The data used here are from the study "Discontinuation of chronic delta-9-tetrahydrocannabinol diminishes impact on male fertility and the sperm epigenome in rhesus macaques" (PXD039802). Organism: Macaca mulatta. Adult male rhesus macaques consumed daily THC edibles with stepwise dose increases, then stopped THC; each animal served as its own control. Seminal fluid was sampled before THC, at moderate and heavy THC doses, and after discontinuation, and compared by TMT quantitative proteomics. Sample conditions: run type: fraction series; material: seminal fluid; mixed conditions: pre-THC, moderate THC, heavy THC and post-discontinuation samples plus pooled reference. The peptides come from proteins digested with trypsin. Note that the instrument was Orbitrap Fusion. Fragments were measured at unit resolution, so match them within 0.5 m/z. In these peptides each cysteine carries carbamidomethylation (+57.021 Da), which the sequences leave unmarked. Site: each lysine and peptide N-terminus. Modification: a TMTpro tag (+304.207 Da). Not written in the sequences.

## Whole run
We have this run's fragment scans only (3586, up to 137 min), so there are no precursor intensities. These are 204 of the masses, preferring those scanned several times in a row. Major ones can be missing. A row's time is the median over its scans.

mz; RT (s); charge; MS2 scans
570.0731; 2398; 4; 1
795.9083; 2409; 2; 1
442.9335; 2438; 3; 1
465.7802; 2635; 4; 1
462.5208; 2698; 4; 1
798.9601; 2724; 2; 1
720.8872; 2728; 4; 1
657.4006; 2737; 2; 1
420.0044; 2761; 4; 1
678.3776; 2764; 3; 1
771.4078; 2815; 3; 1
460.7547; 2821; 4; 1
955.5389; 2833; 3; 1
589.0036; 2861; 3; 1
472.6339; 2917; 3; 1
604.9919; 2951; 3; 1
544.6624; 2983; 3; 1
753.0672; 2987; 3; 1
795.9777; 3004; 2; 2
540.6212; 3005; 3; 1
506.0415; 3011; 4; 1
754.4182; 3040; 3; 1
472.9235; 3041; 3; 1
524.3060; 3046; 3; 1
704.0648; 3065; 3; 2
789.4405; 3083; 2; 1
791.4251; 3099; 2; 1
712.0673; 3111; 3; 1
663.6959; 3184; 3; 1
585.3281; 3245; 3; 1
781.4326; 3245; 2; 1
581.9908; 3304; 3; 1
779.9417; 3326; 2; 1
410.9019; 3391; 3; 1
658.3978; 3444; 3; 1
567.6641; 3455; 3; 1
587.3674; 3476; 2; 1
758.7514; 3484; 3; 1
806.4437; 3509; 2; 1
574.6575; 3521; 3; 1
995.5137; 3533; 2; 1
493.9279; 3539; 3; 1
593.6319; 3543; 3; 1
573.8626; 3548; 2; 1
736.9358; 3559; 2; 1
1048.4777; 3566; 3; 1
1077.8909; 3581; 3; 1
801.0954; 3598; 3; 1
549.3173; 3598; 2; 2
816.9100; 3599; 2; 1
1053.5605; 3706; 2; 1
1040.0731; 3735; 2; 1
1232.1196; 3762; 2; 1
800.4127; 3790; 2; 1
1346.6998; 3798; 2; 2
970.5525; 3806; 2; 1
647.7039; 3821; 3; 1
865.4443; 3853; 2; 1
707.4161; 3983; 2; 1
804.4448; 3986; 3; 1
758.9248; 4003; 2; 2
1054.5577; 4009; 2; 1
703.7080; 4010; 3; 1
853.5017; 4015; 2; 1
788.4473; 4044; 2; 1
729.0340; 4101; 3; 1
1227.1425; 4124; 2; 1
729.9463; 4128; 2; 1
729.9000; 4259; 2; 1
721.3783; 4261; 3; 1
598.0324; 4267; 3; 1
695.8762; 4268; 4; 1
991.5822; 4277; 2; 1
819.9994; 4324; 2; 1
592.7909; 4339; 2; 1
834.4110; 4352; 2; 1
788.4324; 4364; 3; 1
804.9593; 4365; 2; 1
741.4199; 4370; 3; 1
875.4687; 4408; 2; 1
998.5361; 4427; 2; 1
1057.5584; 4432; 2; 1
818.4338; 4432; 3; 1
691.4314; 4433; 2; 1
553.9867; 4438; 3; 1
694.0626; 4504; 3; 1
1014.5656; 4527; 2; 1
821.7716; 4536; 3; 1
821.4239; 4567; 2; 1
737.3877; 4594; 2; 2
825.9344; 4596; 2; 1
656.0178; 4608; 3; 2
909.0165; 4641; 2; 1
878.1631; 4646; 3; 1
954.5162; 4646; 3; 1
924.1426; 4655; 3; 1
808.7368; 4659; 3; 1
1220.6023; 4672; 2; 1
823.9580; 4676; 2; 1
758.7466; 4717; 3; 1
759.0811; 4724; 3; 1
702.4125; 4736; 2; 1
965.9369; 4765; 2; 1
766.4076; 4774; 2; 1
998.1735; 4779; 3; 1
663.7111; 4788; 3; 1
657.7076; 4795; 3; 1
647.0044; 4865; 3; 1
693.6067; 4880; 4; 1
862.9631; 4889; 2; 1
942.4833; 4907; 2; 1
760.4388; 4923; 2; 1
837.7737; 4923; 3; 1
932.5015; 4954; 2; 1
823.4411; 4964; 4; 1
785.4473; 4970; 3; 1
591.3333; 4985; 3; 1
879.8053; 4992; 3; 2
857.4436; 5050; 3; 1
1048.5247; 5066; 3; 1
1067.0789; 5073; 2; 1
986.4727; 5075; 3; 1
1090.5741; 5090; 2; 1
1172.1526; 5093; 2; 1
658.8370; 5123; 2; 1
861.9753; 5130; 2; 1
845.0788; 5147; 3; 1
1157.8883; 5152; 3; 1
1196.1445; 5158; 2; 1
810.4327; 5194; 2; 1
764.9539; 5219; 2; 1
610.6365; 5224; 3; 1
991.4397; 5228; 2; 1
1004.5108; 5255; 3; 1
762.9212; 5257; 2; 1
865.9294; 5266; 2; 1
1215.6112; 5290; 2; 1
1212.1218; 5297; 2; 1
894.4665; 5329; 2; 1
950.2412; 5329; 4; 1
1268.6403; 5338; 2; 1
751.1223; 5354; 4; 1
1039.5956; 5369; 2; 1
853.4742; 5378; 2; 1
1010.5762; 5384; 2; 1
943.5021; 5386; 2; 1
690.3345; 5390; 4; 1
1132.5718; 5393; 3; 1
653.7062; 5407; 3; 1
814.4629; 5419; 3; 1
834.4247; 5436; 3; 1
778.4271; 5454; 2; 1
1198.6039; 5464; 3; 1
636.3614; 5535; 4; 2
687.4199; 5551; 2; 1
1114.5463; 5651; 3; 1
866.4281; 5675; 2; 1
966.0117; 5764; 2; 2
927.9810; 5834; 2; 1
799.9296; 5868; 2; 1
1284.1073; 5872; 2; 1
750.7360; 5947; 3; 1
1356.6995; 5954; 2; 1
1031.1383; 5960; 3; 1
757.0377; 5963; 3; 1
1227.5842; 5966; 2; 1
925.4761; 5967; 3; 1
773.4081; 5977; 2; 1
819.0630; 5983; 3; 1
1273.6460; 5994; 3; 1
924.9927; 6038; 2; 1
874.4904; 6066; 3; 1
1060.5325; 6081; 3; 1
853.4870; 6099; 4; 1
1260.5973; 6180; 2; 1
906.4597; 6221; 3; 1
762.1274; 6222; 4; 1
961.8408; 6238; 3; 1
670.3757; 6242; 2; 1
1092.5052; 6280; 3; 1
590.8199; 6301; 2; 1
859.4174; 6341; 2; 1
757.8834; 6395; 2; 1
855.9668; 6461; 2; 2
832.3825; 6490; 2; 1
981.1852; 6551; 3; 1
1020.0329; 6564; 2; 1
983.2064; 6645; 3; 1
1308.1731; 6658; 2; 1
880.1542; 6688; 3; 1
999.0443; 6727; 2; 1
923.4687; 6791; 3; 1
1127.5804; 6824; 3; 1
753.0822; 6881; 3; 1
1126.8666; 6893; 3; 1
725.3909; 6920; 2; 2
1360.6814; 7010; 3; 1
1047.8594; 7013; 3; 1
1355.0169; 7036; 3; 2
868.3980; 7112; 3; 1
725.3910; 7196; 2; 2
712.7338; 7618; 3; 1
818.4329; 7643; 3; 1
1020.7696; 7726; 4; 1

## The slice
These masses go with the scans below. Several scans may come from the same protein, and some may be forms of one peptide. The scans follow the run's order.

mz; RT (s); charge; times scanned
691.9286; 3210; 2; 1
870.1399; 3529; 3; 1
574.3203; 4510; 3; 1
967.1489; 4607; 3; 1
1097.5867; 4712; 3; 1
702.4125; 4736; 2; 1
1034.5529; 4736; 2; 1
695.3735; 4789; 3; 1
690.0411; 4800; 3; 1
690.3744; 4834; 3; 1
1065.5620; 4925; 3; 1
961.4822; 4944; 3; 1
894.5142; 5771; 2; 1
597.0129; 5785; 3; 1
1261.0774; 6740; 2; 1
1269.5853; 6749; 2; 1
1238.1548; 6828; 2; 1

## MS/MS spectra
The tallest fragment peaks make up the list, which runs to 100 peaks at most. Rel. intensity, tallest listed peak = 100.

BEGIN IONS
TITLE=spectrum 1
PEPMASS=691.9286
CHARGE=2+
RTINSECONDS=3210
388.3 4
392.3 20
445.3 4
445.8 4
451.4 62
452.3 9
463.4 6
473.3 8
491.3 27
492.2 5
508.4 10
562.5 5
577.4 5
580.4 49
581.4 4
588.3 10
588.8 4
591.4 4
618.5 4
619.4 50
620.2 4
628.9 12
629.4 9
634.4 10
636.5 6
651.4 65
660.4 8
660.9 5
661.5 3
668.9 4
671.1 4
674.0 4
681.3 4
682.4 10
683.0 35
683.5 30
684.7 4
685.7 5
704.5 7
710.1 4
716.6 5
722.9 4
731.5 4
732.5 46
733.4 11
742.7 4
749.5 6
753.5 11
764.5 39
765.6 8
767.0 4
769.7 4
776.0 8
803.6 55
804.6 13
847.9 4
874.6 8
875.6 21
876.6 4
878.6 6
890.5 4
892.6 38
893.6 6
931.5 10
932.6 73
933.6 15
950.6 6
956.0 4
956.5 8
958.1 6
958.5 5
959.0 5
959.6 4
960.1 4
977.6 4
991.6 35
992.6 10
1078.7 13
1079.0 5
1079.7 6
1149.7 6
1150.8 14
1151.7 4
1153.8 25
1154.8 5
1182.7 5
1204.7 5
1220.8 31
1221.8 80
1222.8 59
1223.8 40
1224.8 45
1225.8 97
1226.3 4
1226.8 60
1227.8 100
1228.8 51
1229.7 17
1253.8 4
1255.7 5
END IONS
Call: SVQLAEK, high, 99%
Peak identities: 392.3 b1, 451.4 y1, 452.3 y1 M+1, 463.4 a2, 473.3 b2-H2O, 491.3 b2, 492.2 b2 M+1, 562.5 y2-H2O, 580.4 y2, 581.4 y2 M+1, 591.4 a3, 619.4 b3, 620.2 b3 M+1, 634.4 y3-NH3, 651.4 y3, 683.0 precursor-H2O^2+, 704.5 a4, 732.5 b4, 733.4 b4 M+1, 764.5 y4, 765.6 y4 M+1, 803.6 b5, 804.6 b5 M+1, 874.6 y5-H2O, 875.6 y5-NH3, 876.6 y5-NH3 M+1, 892.6 y5, 893.6 y5 M+1, 932.6 b6, 933.6 b6 M+1, 991.6 y6, 992.6 y6 M+1

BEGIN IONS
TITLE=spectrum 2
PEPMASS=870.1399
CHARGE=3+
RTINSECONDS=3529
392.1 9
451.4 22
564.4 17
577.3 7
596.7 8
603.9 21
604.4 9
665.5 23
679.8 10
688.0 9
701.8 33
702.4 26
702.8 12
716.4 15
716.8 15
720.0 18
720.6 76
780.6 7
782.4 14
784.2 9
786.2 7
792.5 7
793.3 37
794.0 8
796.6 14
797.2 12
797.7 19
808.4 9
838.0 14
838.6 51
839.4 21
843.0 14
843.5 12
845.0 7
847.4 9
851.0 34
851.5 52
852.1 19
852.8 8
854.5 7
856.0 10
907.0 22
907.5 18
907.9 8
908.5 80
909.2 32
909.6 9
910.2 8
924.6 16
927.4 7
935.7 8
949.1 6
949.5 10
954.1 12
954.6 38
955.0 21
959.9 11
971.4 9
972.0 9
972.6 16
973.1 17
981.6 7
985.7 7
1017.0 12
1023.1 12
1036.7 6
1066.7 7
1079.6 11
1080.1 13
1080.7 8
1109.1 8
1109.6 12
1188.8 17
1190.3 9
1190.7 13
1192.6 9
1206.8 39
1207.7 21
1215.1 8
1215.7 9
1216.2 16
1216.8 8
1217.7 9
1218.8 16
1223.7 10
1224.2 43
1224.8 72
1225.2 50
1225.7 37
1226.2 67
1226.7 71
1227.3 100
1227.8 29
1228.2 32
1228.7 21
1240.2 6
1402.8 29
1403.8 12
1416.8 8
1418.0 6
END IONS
Call: SGQSEDRQPLPGQQMTLK, high, 99%
Peak identities: 451.4 y1, 564.4 y2, 577.3 b3, 603.9 y8^2+, 665.5 y3, 701.8 b10^2+, 793.3 b5, 796.6 y4, 843.0 b13^2+, 851.0 y12^2+, 907.0 b14^2+, 908.5 b6, 924.6 y5, 972.6 b15^2+, 1023.1 b16^2+, 1036.7 a7, 1079.6 b17^2+, 1109.1 y17^2+, 1188.8 y8-H2O, 1192.6 b8, 1206.8 y8, 1207.7 y8 M+1, 1402.8 b10, 1403.8 b10 M+1, 1416.8 y10, 1418.0 y10 M+1

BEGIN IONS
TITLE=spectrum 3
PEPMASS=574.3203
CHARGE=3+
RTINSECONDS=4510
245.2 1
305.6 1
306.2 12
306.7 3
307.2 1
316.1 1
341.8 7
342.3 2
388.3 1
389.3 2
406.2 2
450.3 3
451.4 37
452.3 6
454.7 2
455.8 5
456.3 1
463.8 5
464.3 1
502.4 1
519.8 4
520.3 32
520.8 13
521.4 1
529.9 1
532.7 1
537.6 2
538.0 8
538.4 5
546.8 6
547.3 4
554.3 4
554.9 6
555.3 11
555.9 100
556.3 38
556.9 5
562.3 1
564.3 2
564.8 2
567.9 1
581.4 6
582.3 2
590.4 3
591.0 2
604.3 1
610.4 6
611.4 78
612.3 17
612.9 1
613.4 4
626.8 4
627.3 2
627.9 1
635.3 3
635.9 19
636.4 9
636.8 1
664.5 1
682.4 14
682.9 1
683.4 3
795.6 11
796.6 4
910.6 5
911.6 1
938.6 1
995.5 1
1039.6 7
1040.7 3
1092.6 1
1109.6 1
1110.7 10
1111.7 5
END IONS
Call: YITLDEACK, high, 99%
Peak identities: 306.2 y2^2+, 406.2 y4^2+, 451.4 y1, 452.3 y1 M+1, 463.8 y5^2+, 520.3 y6^2+ or b6^2+, 546.8 b7-H2O^2+, 555.9 b7^2+, 581.4 b2, 582.3 b2 M+1, 611.4 y2, 612.3 y2 M+1, 635.9 b8^2+, 682.4 y3 or b3, 795.6 b4, 796.6 b4 M+1, 910.6 b5, 911.6 b5 M+1, 1110.7 b7, 1111.7 b7 M+1

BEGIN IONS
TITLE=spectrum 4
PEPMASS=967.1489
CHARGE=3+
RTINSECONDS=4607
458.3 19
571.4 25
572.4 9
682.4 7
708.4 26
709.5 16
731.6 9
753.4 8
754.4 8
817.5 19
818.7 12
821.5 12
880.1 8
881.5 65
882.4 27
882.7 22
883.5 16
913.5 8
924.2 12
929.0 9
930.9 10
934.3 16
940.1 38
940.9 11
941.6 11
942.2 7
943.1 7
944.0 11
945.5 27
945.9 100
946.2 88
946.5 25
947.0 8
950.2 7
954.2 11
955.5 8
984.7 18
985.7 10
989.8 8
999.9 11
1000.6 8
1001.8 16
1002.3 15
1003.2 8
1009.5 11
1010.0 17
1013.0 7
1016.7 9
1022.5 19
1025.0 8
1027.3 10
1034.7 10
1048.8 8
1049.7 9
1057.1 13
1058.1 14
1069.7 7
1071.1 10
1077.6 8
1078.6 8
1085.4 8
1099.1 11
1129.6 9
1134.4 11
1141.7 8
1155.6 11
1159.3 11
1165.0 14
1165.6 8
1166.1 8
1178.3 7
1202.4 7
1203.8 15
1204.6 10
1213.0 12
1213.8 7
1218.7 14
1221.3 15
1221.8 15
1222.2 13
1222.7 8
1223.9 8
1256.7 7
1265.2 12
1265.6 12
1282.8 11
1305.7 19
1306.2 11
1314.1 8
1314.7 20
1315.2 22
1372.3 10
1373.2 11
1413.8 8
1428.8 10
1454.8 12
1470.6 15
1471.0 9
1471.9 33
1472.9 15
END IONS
Call: TM[Oxidation]EAQPYSTVGNSNN[Deamidated]YLHLSVPR, low, 40%; or TM[Oxidation]EAQPYSTVGNSN[Deamidated]NYLHLSVPR, very low, 30%; or TM[Oxidation]EAQPYSTVGN[Deamidated]SNNYLHLSVPR, very low, 20%
Same sequence; the site is what is uncertain.
Peak identities (top candidate): 458.3 y4, 571.4 y5, 572.4 y5 M+1, 682.4 b3, 708.4 y6, 753.4 b4, 821.5 y7, 880.1 y16^2+, 881.5 b5, 882.4 b5 M+1, 984.7 y8, 985.7 y8 M+1, 1010.0 y18^2+, 1141.7 b7, 1221.8 b19^2+, 1265.2 b20^2+, 1314.7 b21^2+, 1428.8 b10, 1471.9 y13, 1472.9 y13 M+1

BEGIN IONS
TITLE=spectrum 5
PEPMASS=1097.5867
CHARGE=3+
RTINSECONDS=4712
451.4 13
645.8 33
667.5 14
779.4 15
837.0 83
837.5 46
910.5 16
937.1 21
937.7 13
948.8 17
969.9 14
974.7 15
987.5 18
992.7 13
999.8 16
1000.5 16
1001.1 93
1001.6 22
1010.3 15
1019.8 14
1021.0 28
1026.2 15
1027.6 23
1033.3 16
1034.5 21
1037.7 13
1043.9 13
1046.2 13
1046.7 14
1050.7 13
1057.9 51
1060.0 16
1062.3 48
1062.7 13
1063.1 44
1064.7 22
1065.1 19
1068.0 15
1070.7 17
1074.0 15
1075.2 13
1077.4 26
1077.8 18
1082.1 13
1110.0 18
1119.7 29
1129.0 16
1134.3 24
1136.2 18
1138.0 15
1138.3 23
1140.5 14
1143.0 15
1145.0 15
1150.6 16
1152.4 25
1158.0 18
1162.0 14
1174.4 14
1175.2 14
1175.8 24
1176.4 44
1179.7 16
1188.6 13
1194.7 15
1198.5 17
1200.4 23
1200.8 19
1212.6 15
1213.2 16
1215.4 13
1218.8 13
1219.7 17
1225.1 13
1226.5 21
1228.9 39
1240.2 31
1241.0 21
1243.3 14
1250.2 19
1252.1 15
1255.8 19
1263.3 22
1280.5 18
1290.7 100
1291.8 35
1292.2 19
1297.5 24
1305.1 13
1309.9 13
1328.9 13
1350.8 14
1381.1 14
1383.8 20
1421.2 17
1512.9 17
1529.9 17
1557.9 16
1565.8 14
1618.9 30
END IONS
Call: no peptide assigned

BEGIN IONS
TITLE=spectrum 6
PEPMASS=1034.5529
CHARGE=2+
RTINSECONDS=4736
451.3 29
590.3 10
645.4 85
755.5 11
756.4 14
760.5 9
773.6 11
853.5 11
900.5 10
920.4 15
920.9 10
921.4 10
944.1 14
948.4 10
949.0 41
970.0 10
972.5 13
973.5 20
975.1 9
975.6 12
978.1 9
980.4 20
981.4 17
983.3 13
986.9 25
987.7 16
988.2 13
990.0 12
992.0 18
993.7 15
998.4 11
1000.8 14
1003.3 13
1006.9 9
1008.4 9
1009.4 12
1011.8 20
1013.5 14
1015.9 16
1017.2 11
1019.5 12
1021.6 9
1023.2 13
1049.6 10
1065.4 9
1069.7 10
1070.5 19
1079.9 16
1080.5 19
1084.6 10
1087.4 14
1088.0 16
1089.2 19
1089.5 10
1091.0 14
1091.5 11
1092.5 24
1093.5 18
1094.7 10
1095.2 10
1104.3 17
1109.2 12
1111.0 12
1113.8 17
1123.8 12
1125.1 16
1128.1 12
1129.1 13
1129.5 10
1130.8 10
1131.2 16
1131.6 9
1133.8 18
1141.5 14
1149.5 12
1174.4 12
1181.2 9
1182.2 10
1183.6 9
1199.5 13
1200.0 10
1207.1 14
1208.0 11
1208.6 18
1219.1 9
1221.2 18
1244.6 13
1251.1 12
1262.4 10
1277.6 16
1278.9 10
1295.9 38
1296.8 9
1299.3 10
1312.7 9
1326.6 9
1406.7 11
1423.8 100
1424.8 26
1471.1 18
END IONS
Call: DAVMEMNSIQPPK, high, 98%
Peak identities: 451.3 y1, 590.3 b3, 645.4 y3, 756.4 y4-NH3, 773.6 y4, 973.5 y6, 1277.6 b9-H2O, 1423.8 b10, 1424.8 b10 M+1

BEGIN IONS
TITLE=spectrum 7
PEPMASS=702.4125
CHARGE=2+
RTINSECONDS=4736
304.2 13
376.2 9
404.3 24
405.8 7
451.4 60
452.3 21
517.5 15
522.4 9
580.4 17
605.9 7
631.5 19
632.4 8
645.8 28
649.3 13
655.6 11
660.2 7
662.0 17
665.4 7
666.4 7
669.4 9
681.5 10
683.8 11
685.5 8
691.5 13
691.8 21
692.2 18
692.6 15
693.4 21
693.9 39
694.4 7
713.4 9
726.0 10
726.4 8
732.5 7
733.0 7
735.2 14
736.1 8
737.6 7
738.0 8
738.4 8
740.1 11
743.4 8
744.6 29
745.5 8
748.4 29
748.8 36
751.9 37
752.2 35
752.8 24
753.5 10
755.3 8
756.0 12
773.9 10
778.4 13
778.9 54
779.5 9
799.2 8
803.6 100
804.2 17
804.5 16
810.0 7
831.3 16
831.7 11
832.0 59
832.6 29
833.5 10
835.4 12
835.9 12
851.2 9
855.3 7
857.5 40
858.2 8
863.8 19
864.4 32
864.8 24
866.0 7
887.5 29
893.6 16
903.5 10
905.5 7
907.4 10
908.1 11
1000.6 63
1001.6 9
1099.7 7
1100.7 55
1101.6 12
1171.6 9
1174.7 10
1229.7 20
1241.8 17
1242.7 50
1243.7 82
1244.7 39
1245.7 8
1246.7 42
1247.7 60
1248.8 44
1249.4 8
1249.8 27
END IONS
Call: VINLINEER, high, 99%
Peak identities: 304.2 y2, 376.2 a1, 404.3 b1, 517.5 b2, 631.5 b3, 632.4 b3 M+1, 660.2 y5, 693.9 precursor-H2O^2+, 726.4 b4-H2O, 744.6 b4, 745.5 b4 M+1, 857.5 b5, 887.5 y7, 1000.6 y8, 1001.6 y8 M+1, 1100.7 b7, 1101.6 b7 M+1, 1229.7 b8

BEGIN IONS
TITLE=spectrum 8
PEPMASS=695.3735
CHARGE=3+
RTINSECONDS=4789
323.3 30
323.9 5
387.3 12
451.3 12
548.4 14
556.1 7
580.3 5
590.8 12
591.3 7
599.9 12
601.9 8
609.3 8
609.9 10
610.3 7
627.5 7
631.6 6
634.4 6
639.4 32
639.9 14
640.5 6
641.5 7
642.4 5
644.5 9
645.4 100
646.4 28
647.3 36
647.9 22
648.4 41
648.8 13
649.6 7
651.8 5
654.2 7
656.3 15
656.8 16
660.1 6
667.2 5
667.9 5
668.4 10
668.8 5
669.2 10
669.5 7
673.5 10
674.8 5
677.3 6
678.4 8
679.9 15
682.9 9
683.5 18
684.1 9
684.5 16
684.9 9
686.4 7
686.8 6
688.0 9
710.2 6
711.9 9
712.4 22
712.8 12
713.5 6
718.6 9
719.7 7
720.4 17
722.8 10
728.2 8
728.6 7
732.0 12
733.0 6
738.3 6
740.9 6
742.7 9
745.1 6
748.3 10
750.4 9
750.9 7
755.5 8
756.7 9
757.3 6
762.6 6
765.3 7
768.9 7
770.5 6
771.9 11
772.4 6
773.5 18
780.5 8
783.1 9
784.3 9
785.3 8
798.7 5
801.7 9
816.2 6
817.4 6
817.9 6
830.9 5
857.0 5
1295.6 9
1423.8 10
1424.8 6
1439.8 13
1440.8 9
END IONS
Compared with scan 6, the neutral mass is about 16.01 Da heavier. The peaks in common include scan 6's y1, y3 and y4. Shifted by that mass: scan 6's b10 to 1439.8.
Call: DAVM[Oxidation]EMNSIQPPK, medium, 80%; or DAVMEM[Oxidation]NSIQPPK, very low, 20%
Same sequence; the site is what is uncertain.
Peak identities (top candidate): 323.3 y3^2+, 387.3 y4^2+, 451.3 y1, 548.4 y2, 590.8 b8-H2O^2+, 599.9 b8^2+, 609.9 y8^2+, 627.5 y3-H2O, 645.4 y3, 646.4 y3 M+1, 647.3 b9-H2O^2+, 656.3 b9^2+, 720.4 b10^2+, 748.3 y10^2+, 755.5 y4-H2O, 768.9 b11^2+, 773.5 y4, 817.4 b12^2+, 1439.8 b10, 1440.8 b10 M+1

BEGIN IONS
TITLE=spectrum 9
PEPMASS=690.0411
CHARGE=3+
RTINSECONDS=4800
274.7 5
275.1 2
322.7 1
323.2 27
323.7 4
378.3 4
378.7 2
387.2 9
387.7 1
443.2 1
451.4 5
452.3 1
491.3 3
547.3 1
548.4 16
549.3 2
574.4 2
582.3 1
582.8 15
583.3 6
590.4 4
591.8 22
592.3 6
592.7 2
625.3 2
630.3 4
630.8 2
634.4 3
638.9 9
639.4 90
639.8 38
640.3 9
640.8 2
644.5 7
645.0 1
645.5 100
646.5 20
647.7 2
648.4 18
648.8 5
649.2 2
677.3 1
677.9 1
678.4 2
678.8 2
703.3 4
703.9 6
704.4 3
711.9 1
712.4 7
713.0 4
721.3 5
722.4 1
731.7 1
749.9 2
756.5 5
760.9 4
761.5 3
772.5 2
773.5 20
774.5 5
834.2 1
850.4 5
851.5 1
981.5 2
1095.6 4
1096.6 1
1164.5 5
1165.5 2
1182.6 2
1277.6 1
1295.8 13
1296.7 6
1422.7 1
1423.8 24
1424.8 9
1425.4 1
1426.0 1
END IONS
The same neutral mass as scan 6, at another charge. Recurring here: scan 6's b3, b10, y1, y3 and y4.
Call: DAVMEMNSIQPPK, high, 99%
Peak identities: 274.7 y2^2+, 323.2 y3^2+, 387.2 y4^2+, 451.4 y1, 452.3 y1 M+1, 548.4 y2 or b7^2+, 582.8 b8-H2O^2+, 590.4 b3, 591.8 b8^2+, 639.4 b9-H2O^2+, 645.5 y3, 646.5 y3 M+1, 648.4 b9^2+, 712.4 b10^2+, 721.3 b4, 722.4 b4 M+1, 756.5 y4-NH3, 760.9 b11^2+, 773.5 y4, 774.5 y4 M+1, 850.4 b5, 851.5 b5 M+1, 981.5 b6, 1095.6 b7, 1096.6 b7 M+1, 1182.6 b8, 1295.8 b9, 1296.7 b9 M+1, 1423.8 b10, 1424.8 b10 M+1

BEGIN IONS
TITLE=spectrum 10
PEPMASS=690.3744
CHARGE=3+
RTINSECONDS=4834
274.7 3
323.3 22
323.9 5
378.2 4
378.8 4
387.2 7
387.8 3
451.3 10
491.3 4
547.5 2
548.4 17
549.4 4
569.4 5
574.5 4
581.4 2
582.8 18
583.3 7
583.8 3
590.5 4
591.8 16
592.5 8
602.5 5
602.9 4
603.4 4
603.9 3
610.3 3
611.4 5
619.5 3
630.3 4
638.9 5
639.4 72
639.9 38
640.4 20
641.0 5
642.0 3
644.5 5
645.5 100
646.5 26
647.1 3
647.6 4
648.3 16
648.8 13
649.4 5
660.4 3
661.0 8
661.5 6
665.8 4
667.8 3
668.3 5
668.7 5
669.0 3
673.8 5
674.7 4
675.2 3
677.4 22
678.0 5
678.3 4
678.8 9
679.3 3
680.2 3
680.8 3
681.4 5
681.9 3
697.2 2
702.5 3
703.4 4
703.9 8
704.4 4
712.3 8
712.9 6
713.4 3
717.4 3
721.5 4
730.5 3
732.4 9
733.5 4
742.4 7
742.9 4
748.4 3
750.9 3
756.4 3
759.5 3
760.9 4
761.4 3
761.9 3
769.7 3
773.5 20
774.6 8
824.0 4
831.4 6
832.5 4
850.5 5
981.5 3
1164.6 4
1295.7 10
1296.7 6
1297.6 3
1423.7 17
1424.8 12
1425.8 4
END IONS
Call: DAVMEMNSIQPPK as its M+1 isotope, high, 99%
Peak identities: 323.3 y3^2+, 451.3 y1, 548.4 y2, 549.4 y2 M+1, 582.8 b8-H2O^2+, 590.5 b3, 591.8 b8^2+, 639.4 b9-H2O^2+, 645.5 y3, 646.5 y3 M+1, 648.3 b9^2+, 721.5 b4, 760.9 b11^2+, 773.5 y4, 774.6 y4 M+1, 850.5 b5, 981.5 b6, 1164.6 b8-H2O, 1295.7 b9, 1296.7 b9 M+1, 1423.7 b10, 1424.8 b10 M+1

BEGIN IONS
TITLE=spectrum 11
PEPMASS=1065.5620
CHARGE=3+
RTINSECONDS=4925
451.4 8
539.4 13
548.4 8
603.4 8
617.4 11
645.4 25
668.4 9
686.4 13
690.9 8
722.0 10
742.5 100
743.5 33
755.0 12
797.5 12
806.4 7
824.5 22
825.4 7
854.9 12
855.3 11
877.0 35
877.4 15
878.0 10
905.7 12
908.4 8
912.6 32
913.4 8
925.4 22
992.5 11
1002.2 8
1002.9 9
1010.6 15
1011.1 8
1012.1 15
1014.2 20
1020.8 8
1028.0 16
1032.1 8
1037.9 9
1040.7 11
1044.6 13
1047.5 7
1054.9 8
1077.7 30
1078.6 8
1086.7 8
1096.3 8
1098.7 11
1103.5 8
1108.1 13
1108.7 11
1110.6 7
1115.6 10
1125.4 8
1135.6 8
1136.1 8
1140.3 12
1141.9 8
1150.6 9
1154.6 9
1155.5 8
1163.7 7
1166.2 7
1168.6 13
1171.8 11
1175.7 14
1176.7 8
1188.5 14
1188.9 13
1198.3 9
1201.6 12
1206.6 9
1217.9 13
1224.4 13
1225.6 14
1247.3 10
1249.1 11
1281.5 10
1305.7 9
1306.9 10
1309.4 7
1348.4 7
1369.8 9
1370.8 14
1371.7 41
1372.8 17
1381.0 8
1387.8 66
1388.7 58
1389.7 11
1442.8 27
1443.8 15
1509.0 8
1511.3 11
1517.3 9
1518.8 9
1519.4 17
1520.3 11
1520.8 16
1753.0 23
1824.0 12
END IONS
Call: QKPDGVFQEDAPVIHQEMTGGFR, fairly high, 90%
Peak identities: 539.4 b4^2+, 617.4 b6^2+, 668.4 y6, 686.4 y12^2+, 690.9 b7^2+, 722.0 y13^2+, 755.0 b8^2+, 797.5 y7, 877.0 b10^2+, 908.4 y8-NH3 or y16^2+, 912.6 b11^2+, 925.4 y8, 1010.6 b13^2+, 1077.7 b4, 1078.6 b4 M+1, 1136.1 b15^2+, 1175.7 y10, 1176.7 y10 M+1, 1371.7 y12, 1372.8 y12 M+1, 1381.0 b7, 1442.8 y13, 1443.8 y13 M+1, 1509.0 b8, 1753.0 b10, 1824.0 b11

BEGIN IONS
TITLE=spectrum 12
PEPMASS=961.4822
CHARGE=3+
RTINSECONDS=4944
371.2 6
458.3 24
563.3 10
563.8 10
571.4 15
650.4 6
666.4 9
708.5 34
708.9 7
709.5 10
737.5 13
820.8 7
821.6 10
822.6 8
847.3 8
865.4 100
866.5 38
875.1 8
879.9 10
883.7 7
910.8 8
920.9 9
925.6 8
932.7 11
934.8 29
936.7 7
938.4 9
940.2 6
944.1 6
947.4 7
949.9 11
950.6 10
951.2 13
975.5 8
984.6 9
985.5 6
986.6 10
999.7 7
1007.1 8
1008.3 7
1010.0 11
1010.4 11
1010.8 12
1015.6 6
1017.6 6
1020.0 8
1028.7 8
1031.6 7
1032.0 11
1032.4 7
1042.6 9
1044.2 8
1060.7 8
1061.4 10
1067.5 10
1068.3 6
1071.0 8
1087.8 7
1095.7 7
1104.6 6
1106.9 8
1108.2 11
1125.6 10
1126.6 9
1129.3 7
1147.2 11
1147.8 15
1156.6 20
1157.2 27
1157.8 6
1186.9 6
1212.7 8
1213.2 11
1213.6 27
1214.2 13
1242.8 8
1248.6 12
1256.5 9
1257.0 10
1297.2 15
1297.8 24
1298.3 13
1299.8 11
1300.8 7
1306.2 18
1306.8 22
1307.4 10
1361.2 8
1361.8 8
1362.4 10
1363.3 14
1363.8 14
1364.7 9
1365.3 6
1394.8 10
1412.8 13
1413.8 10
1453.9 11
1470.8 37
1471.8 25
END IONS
Call: TMEAQPYSTVGNSNNYLHLSVPR, high, 99%
Peak identities: 371.2 y3, 458.3 y4, 571.4 y5, 650.4 y11^2+, 666.4 b3, 708.5 y6, 737.5 b4, 821.6 y7, 865.4 b5, 866.5 b5 M+1, 984.6 y8, 985.5 y8 M+1, 1031.6 b16^2+, 1125.6 b7, 1156.6 b18^2+, 1212.7 y10, 1213.2 b19^2+, 1297.2 b21-H2O^2+, 1299.8 y11, 1300.8 y11 M+1, 1306.2 b21^2+, 1412.8 b10, 1470.8 y13, 1471.8 y13 M+1

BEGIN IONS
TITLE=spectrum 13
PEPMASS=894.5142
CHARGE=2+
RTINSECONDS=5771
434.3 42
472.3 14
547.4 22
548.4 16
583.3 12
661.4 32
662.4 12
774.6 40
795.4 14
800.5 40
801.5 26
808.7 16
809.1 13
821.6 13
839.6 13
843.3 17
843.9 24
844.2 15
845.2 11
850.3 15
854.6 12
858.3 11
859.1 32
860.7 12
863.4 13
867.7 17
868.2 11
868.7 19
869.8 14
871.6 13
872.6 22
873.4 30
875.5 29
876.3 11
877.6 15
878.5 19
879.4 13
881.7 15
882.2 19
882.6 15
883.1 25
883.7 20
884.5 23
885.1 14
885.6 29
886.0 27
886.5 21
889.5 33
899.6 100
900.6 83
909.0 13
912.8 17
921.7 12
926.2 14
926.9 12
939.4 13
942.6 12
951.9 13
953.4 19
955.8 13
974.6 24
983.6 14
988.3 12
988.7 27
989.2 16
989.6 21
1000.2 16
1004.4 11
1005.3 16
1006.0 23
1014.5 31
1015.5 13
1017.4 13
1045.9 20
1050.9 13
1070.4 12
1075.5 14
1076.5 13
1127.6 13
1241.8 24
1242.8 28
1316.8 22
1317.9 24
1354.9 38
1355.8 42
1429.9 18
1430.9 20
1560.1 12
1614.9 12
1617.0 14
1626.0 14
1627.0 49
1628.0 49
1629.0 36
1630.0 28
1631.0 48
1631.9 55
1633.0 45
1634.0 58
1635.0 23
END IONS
Call: ELNLDVSLQLPSR, medium, 65%; or ELNLDVSIQLPSR, very low, 35%
The sequence fits with Ile and with Leu.
Peak identities (top candidate): 434.3 b1, 472.3 y4, 547.4 b2, 583.3 y5-NH3, 661.4 b3, 662.4 b3 M+1, 774.6 b4, 800.5 y7, 801.5 y7 M+1, 872.6 b5-NH3, 885.6 precursor-H2O^2+, 889.5 b5, 899.6 y8, 988.7 b6, 1014.5 y9, 1015.5 y9 M+1, 1127.6 y10, 1241.8 y11, 1316.8 b9, 1354.9 y12, 1429.9 b10

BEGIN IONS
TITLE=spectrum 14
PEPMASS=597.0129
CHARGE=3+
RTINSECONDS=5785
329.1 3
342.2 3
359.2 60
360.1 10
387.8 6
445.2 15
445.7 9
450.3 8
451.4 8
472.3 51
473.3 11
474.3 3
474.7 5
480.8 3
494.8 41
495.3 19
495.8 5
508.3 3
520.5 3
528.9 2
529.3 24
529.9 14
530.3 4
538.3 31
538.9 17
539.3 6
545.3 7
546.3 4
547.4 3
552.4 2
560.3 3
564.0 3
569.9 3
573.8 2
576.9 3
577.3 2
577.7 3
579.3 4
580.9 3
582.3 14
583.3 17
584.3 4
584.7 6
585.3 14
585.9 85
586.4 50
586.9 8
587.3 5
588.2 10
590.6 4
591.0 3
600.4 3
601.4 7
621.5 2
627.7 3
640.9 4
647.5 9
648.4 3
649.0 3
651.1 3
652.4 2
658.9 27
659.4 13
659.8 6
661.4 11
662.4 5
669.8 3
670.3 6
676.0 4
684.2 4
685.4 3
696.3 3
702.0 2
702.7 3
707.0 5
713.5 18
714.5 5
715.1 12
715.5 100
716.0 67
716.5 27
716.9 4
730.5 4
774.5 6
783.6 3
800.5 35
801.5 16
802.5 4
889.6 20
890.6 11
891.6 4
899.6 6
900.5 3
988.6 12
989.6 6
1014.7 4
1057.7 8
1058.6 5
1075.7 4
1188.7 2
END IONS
Call: ELNLDVSLQLPSR as its M+1 isotope, medium, 80%; or ELNLDVSIQLPSR as its M+1 isotope, very low, 20%
The sequence fits with Ile and with Leu.
Peak identities (top candidate): 342.2 y3-NH3, 359.2 y3, 360.1 y3 M+1, 445.2 b5^2+, 450.3 y8^2+, 472.3 y4, 473.3 y4 M+1, 494.8 b6^2+, 529.3 b2-H2O or b7-H2O^2+, 538.3 b7^2+, 582.3 y5-H2O, 583.3 y5-NH3, 584.3 y5-NH3 M+1, 585.9 b8-H2O^2+, 600.4 y5, 658.9 b9^2+, 661.4 b3, 662.4 b3 M+1, 713.5 y6, 714.5 y6 M+1, 715.5 b10^2+, 774.5 b4, 800.5 y7, 801.5 y7 M+1, 889.6 b5, 890.6 b5 M+1, 899.6 y8, 900.5 y8 M+1, 988.6 b6, 989.6 b6 M+1, 1014.7 y9, 1075.7 b7, 1188.7 b8

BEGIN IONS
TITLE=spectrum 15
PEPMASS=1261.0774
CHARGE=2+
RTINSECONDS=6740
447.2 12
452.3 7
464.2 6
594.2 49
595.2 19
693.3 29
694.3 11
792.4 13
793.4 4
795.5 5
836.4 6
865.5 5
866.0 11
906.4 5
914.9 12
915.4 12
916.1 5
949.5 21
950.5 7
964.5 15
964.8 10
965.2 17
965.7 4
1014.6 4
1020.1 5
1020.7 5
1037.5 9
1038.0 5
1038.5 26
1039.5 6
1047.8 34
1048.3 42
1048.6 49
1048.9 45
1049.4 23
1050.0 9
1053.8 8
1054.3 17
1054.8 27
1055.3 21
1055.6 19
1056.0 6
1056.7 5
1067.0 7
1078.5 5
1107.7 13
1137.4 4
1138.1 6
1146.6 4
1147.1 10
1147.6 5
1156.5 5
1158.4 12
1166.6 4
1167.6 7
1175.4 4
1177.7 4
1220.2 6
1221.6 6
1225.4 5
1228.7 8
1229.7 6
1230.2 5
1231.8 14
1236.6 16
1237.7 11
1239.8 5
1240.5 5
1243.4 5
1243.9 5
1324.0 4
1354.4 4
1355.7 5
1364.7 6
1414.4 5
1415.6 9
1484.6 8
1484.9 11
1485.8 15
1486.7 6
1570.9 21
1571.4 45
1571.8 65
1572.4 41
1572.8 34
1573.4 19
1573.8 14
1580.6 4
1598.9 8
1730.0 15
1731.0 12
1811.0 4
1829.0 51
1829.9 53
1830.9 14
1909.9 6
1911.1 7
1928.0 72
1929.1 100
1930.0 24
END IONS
Call: QCQDLGTFTENMVVFGCPN, high, 99%
Peak identities: 447.2 y4, 594.2 y5, 595.2 y5 M+1, 693.3 y6 or a3, 792.4 y7, 793.4 y7 M+1, 836.4 b4, 906.4 y8-NH3, 949.5 b5, 950.5 b5 M+1, 1037.5 y9, 1107.7 b7, 1166.6 y10, 1236.6 b8-H2O, 1355.7 b9, 1484.9 b10, 1570.9 a11, 1598.9 b11, 1730.0 b12, 1731.0 b12 M+1, 1811.0 b13-H2O, 1829.0 b13, 1829.9 b13 M+1, 1909.9 b14-H2O, 1928.0 b14, 1929.1 y17, 1930.0 y17 M+1

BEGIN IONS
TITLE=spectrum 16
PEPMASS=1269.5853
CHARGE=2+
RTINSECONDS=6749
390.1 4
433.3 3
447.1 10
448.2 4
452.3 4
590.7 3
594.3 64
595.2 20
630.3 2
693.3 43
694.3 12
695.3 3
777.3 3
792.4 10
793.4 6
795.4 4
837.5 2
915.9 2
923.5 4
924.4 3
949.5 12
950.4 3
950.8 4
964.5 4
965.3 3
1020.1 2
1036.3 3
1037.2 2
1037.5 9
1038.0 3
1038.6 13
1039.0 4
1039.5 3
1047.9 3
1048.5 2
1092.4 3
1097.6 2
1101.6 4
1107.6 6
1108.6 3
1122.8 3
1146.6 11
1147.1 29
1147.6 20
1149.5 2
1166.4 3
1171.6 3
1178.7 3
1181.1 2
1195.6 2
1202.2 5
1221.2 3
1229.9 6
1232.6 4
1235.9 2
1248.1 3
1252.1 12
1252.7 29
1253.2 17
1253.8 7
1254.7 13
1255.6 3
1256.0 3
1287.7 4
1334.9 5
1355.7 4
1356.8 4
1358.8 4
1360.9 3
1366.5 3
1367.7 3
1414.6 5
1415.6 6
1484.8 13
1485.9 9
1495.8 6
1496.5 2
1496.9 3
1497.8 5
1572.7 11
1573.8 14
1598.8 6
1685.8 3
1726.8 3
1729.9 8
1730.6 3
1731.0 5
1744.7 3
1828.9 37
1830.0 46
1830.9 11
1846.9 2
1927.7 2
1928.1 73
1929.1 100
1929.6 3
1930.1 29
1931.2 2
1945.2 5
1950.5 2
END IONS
Compared with scan 15, the neutral mass is about 17.02 Da heavier. Recurring here: scan 15's b5, b7, b9, b10, y4, y5 and y7.
Call: QCQDLGTFTEN[Deamidated]M[Oxidation]VVFGCPN, fairly high, 85%
Peak identities: 390.1 y3, 433.3 b1, 447.1 y4, 594.3 y5, 595.2 y5 M+1, 693.3 y6, 694.3 y6 M+1, 792.4 y7, 793.4 y7 M+1, 949.5 b5, 950.4 b5 M+1, 1037.5 y9-NH3, 1107.6 b7, 1108.6 b7 M+1, 1166.4 y10-NH3, 1254.7 b8, 1255.6 b8 M+1, 1355.7 b9, 1414.6 y12-NH3, 1484.8 b10, 1485.9 b10 M+1, 1572.7 y14-NH3, 1685.8 y15-NH3, 1828.9 b13-NH3, 1830.0 b13-NH3 M+1

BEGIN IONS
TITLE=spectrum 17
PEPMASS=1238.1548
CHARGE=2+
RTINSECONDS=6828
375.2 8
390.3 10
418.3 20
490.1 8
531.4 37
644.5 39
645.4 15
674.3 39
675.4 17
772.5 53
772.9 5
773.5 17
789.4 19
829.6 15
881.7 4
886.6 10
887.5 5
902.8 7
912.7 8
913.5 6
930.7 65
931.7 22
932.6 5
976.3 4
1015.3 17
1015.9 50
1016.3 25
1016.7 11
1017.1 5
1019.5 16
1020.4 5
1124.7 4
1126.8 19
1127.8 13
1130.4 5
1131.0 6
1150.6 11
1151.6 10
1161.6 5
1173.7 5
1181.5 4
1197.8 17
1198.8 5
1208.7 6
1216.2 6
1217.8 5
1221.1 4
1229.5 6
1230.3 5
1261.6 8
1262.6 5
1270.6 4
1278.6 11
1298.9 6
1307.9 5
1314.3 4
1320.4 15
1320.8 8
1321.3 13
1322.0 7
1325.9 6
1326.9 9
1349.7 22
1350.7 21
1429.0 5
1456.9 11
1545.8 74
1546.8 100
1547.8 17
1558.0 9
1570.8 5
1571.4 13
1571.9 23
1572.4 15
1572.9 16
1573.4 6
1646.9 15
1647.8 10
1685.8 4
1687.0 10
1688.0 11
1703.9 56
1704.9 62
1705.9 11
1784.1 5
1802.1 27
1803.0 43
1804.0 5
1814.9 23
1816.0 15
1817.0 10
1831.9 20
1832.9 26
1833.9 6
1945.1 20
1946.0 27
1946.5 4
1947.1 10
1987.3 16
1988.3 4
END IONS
Call: ILLQGTPVAQMTEDAIDAER, high, 99%
Peak identities: 375.2 y3, 390.3 a1, 418.3 b1, 490.1 y4, 531.4 b2, 644.5 b3, 645.4 b3 M+1, 674.3 y6, 772.5 b4, 789.4 y7, 829.6 b5, 912.7 b6-H2O, 930.7 b6, 931.7 b6 M+1, 1019.5 y9, 1020.4 y9 M+1, 1126.8 b8, 1127.8 b8 M+1, 1150.6 y10, 1151.6 y10 M+1, 1197.8 b9, 1198.8 b9 M+1, 1261.6 y11-NH3, 1262.6 y11-NH3 M+1, 1278.6 y11, 1307.9 b10-H2O, 1325.9 b10, 1349.7 y12, 1350.7 y12 M+1, 1429.0 a11, 1456.9 b11, 1545.8 y14, 1558.0 b12, 1646.9 y15, 1647.8 y15 M+1, 1685.8 y16-H2O, 1687.0 b13, 1688.0 b13 M+1, 1703.9 y16, 1704.9 y16 M+1, 1784.1 b14-H2O, 1802.1 b14, 1814.9 y17-NH3, 1816.0 y17-NH3 M+1, 1831.9 y17, 1832.9 y17 M+1, 1945.1 y18, 1946.0 y18 M+1

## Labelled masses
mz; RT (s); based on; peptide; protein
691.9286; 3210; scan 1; SVQLAEK; Complement C3 (H9EXI6)
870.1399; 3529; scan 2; SGQSEDRQPLPGQQMTLK; Complement C3 (H9EXI6)
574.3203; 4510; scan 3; YITLDEACK; Complement C3 (H9EXI6)
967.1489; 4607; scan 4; TM[Oxidation]EAQPYSTVGNSNN[Deamidated]YLHLSVPR (site uncertain); Complement C3 (H9EXI6)
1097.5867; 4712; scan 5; unknown; -
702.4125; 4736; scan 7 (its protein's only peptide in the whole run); VINLINEER; NME8 (rests on one peptide)
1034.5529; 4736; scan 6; DAVMEMNSIQPPK; Solute carrier family 2, facilitated glucose transporter member 3 (F7GR02)
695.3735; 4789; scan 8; DAVM[Oxidation]EMNSIQPPK (site uncertain); Solute carrier family 2, facilitated glucose transporter member 3 (F7GR02)
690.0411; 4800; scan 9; DAVMEMNSIQPPK; Solute carrier family 2, facilitated glucose transporter member 3 (F7GR02)
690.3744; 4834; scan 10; DAVMEMNSIQPPK as its M+1 isotope; Solute carrier family 2, facilitated glucose transporter member 3 (F7GR02)
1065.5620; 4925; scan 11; QKPDGVFQEDAPVIHQEMTGGFR; Complement C3 (H9EXI6)
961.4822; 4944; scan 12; TMEAQPYSTVGNSNNYLHLSVPR; Complement C3 (H9EXI6)
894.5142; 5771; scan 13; ELNLDVSLQLPSR (I or L uncertain); Complement C3 (H9EXI6)
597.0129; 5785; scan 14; ELNLDVSLQLPSR as its M+1 isotope (I or L uncertain); Complement C3 (H9EXI6)
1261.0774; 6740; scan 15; QCQDLGTFTENMVVFGCPN; Complement C3 (H9EXI6)
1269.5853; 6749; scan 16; QCQDLGTFTEN[Deamidated]M[Oxidation]VVFGCPN; Complement C3 (H9EXI6)
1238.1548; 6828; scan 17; ILLQGTPVAQMTEDAIDAER; Complement C3 (H9EXI6)

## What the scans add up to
- Scans 1, 2, 3, 4, 11, 12, 13, 14, 15, 16 and 17: 8 peptides of Complement C3 (C3, H9EXI6). These scans cover residues 440-462, 567-584, 672-678, 713-721, 980-999, 1112-1134, 1291-1303 and 1645-1663 of its 1663 residues.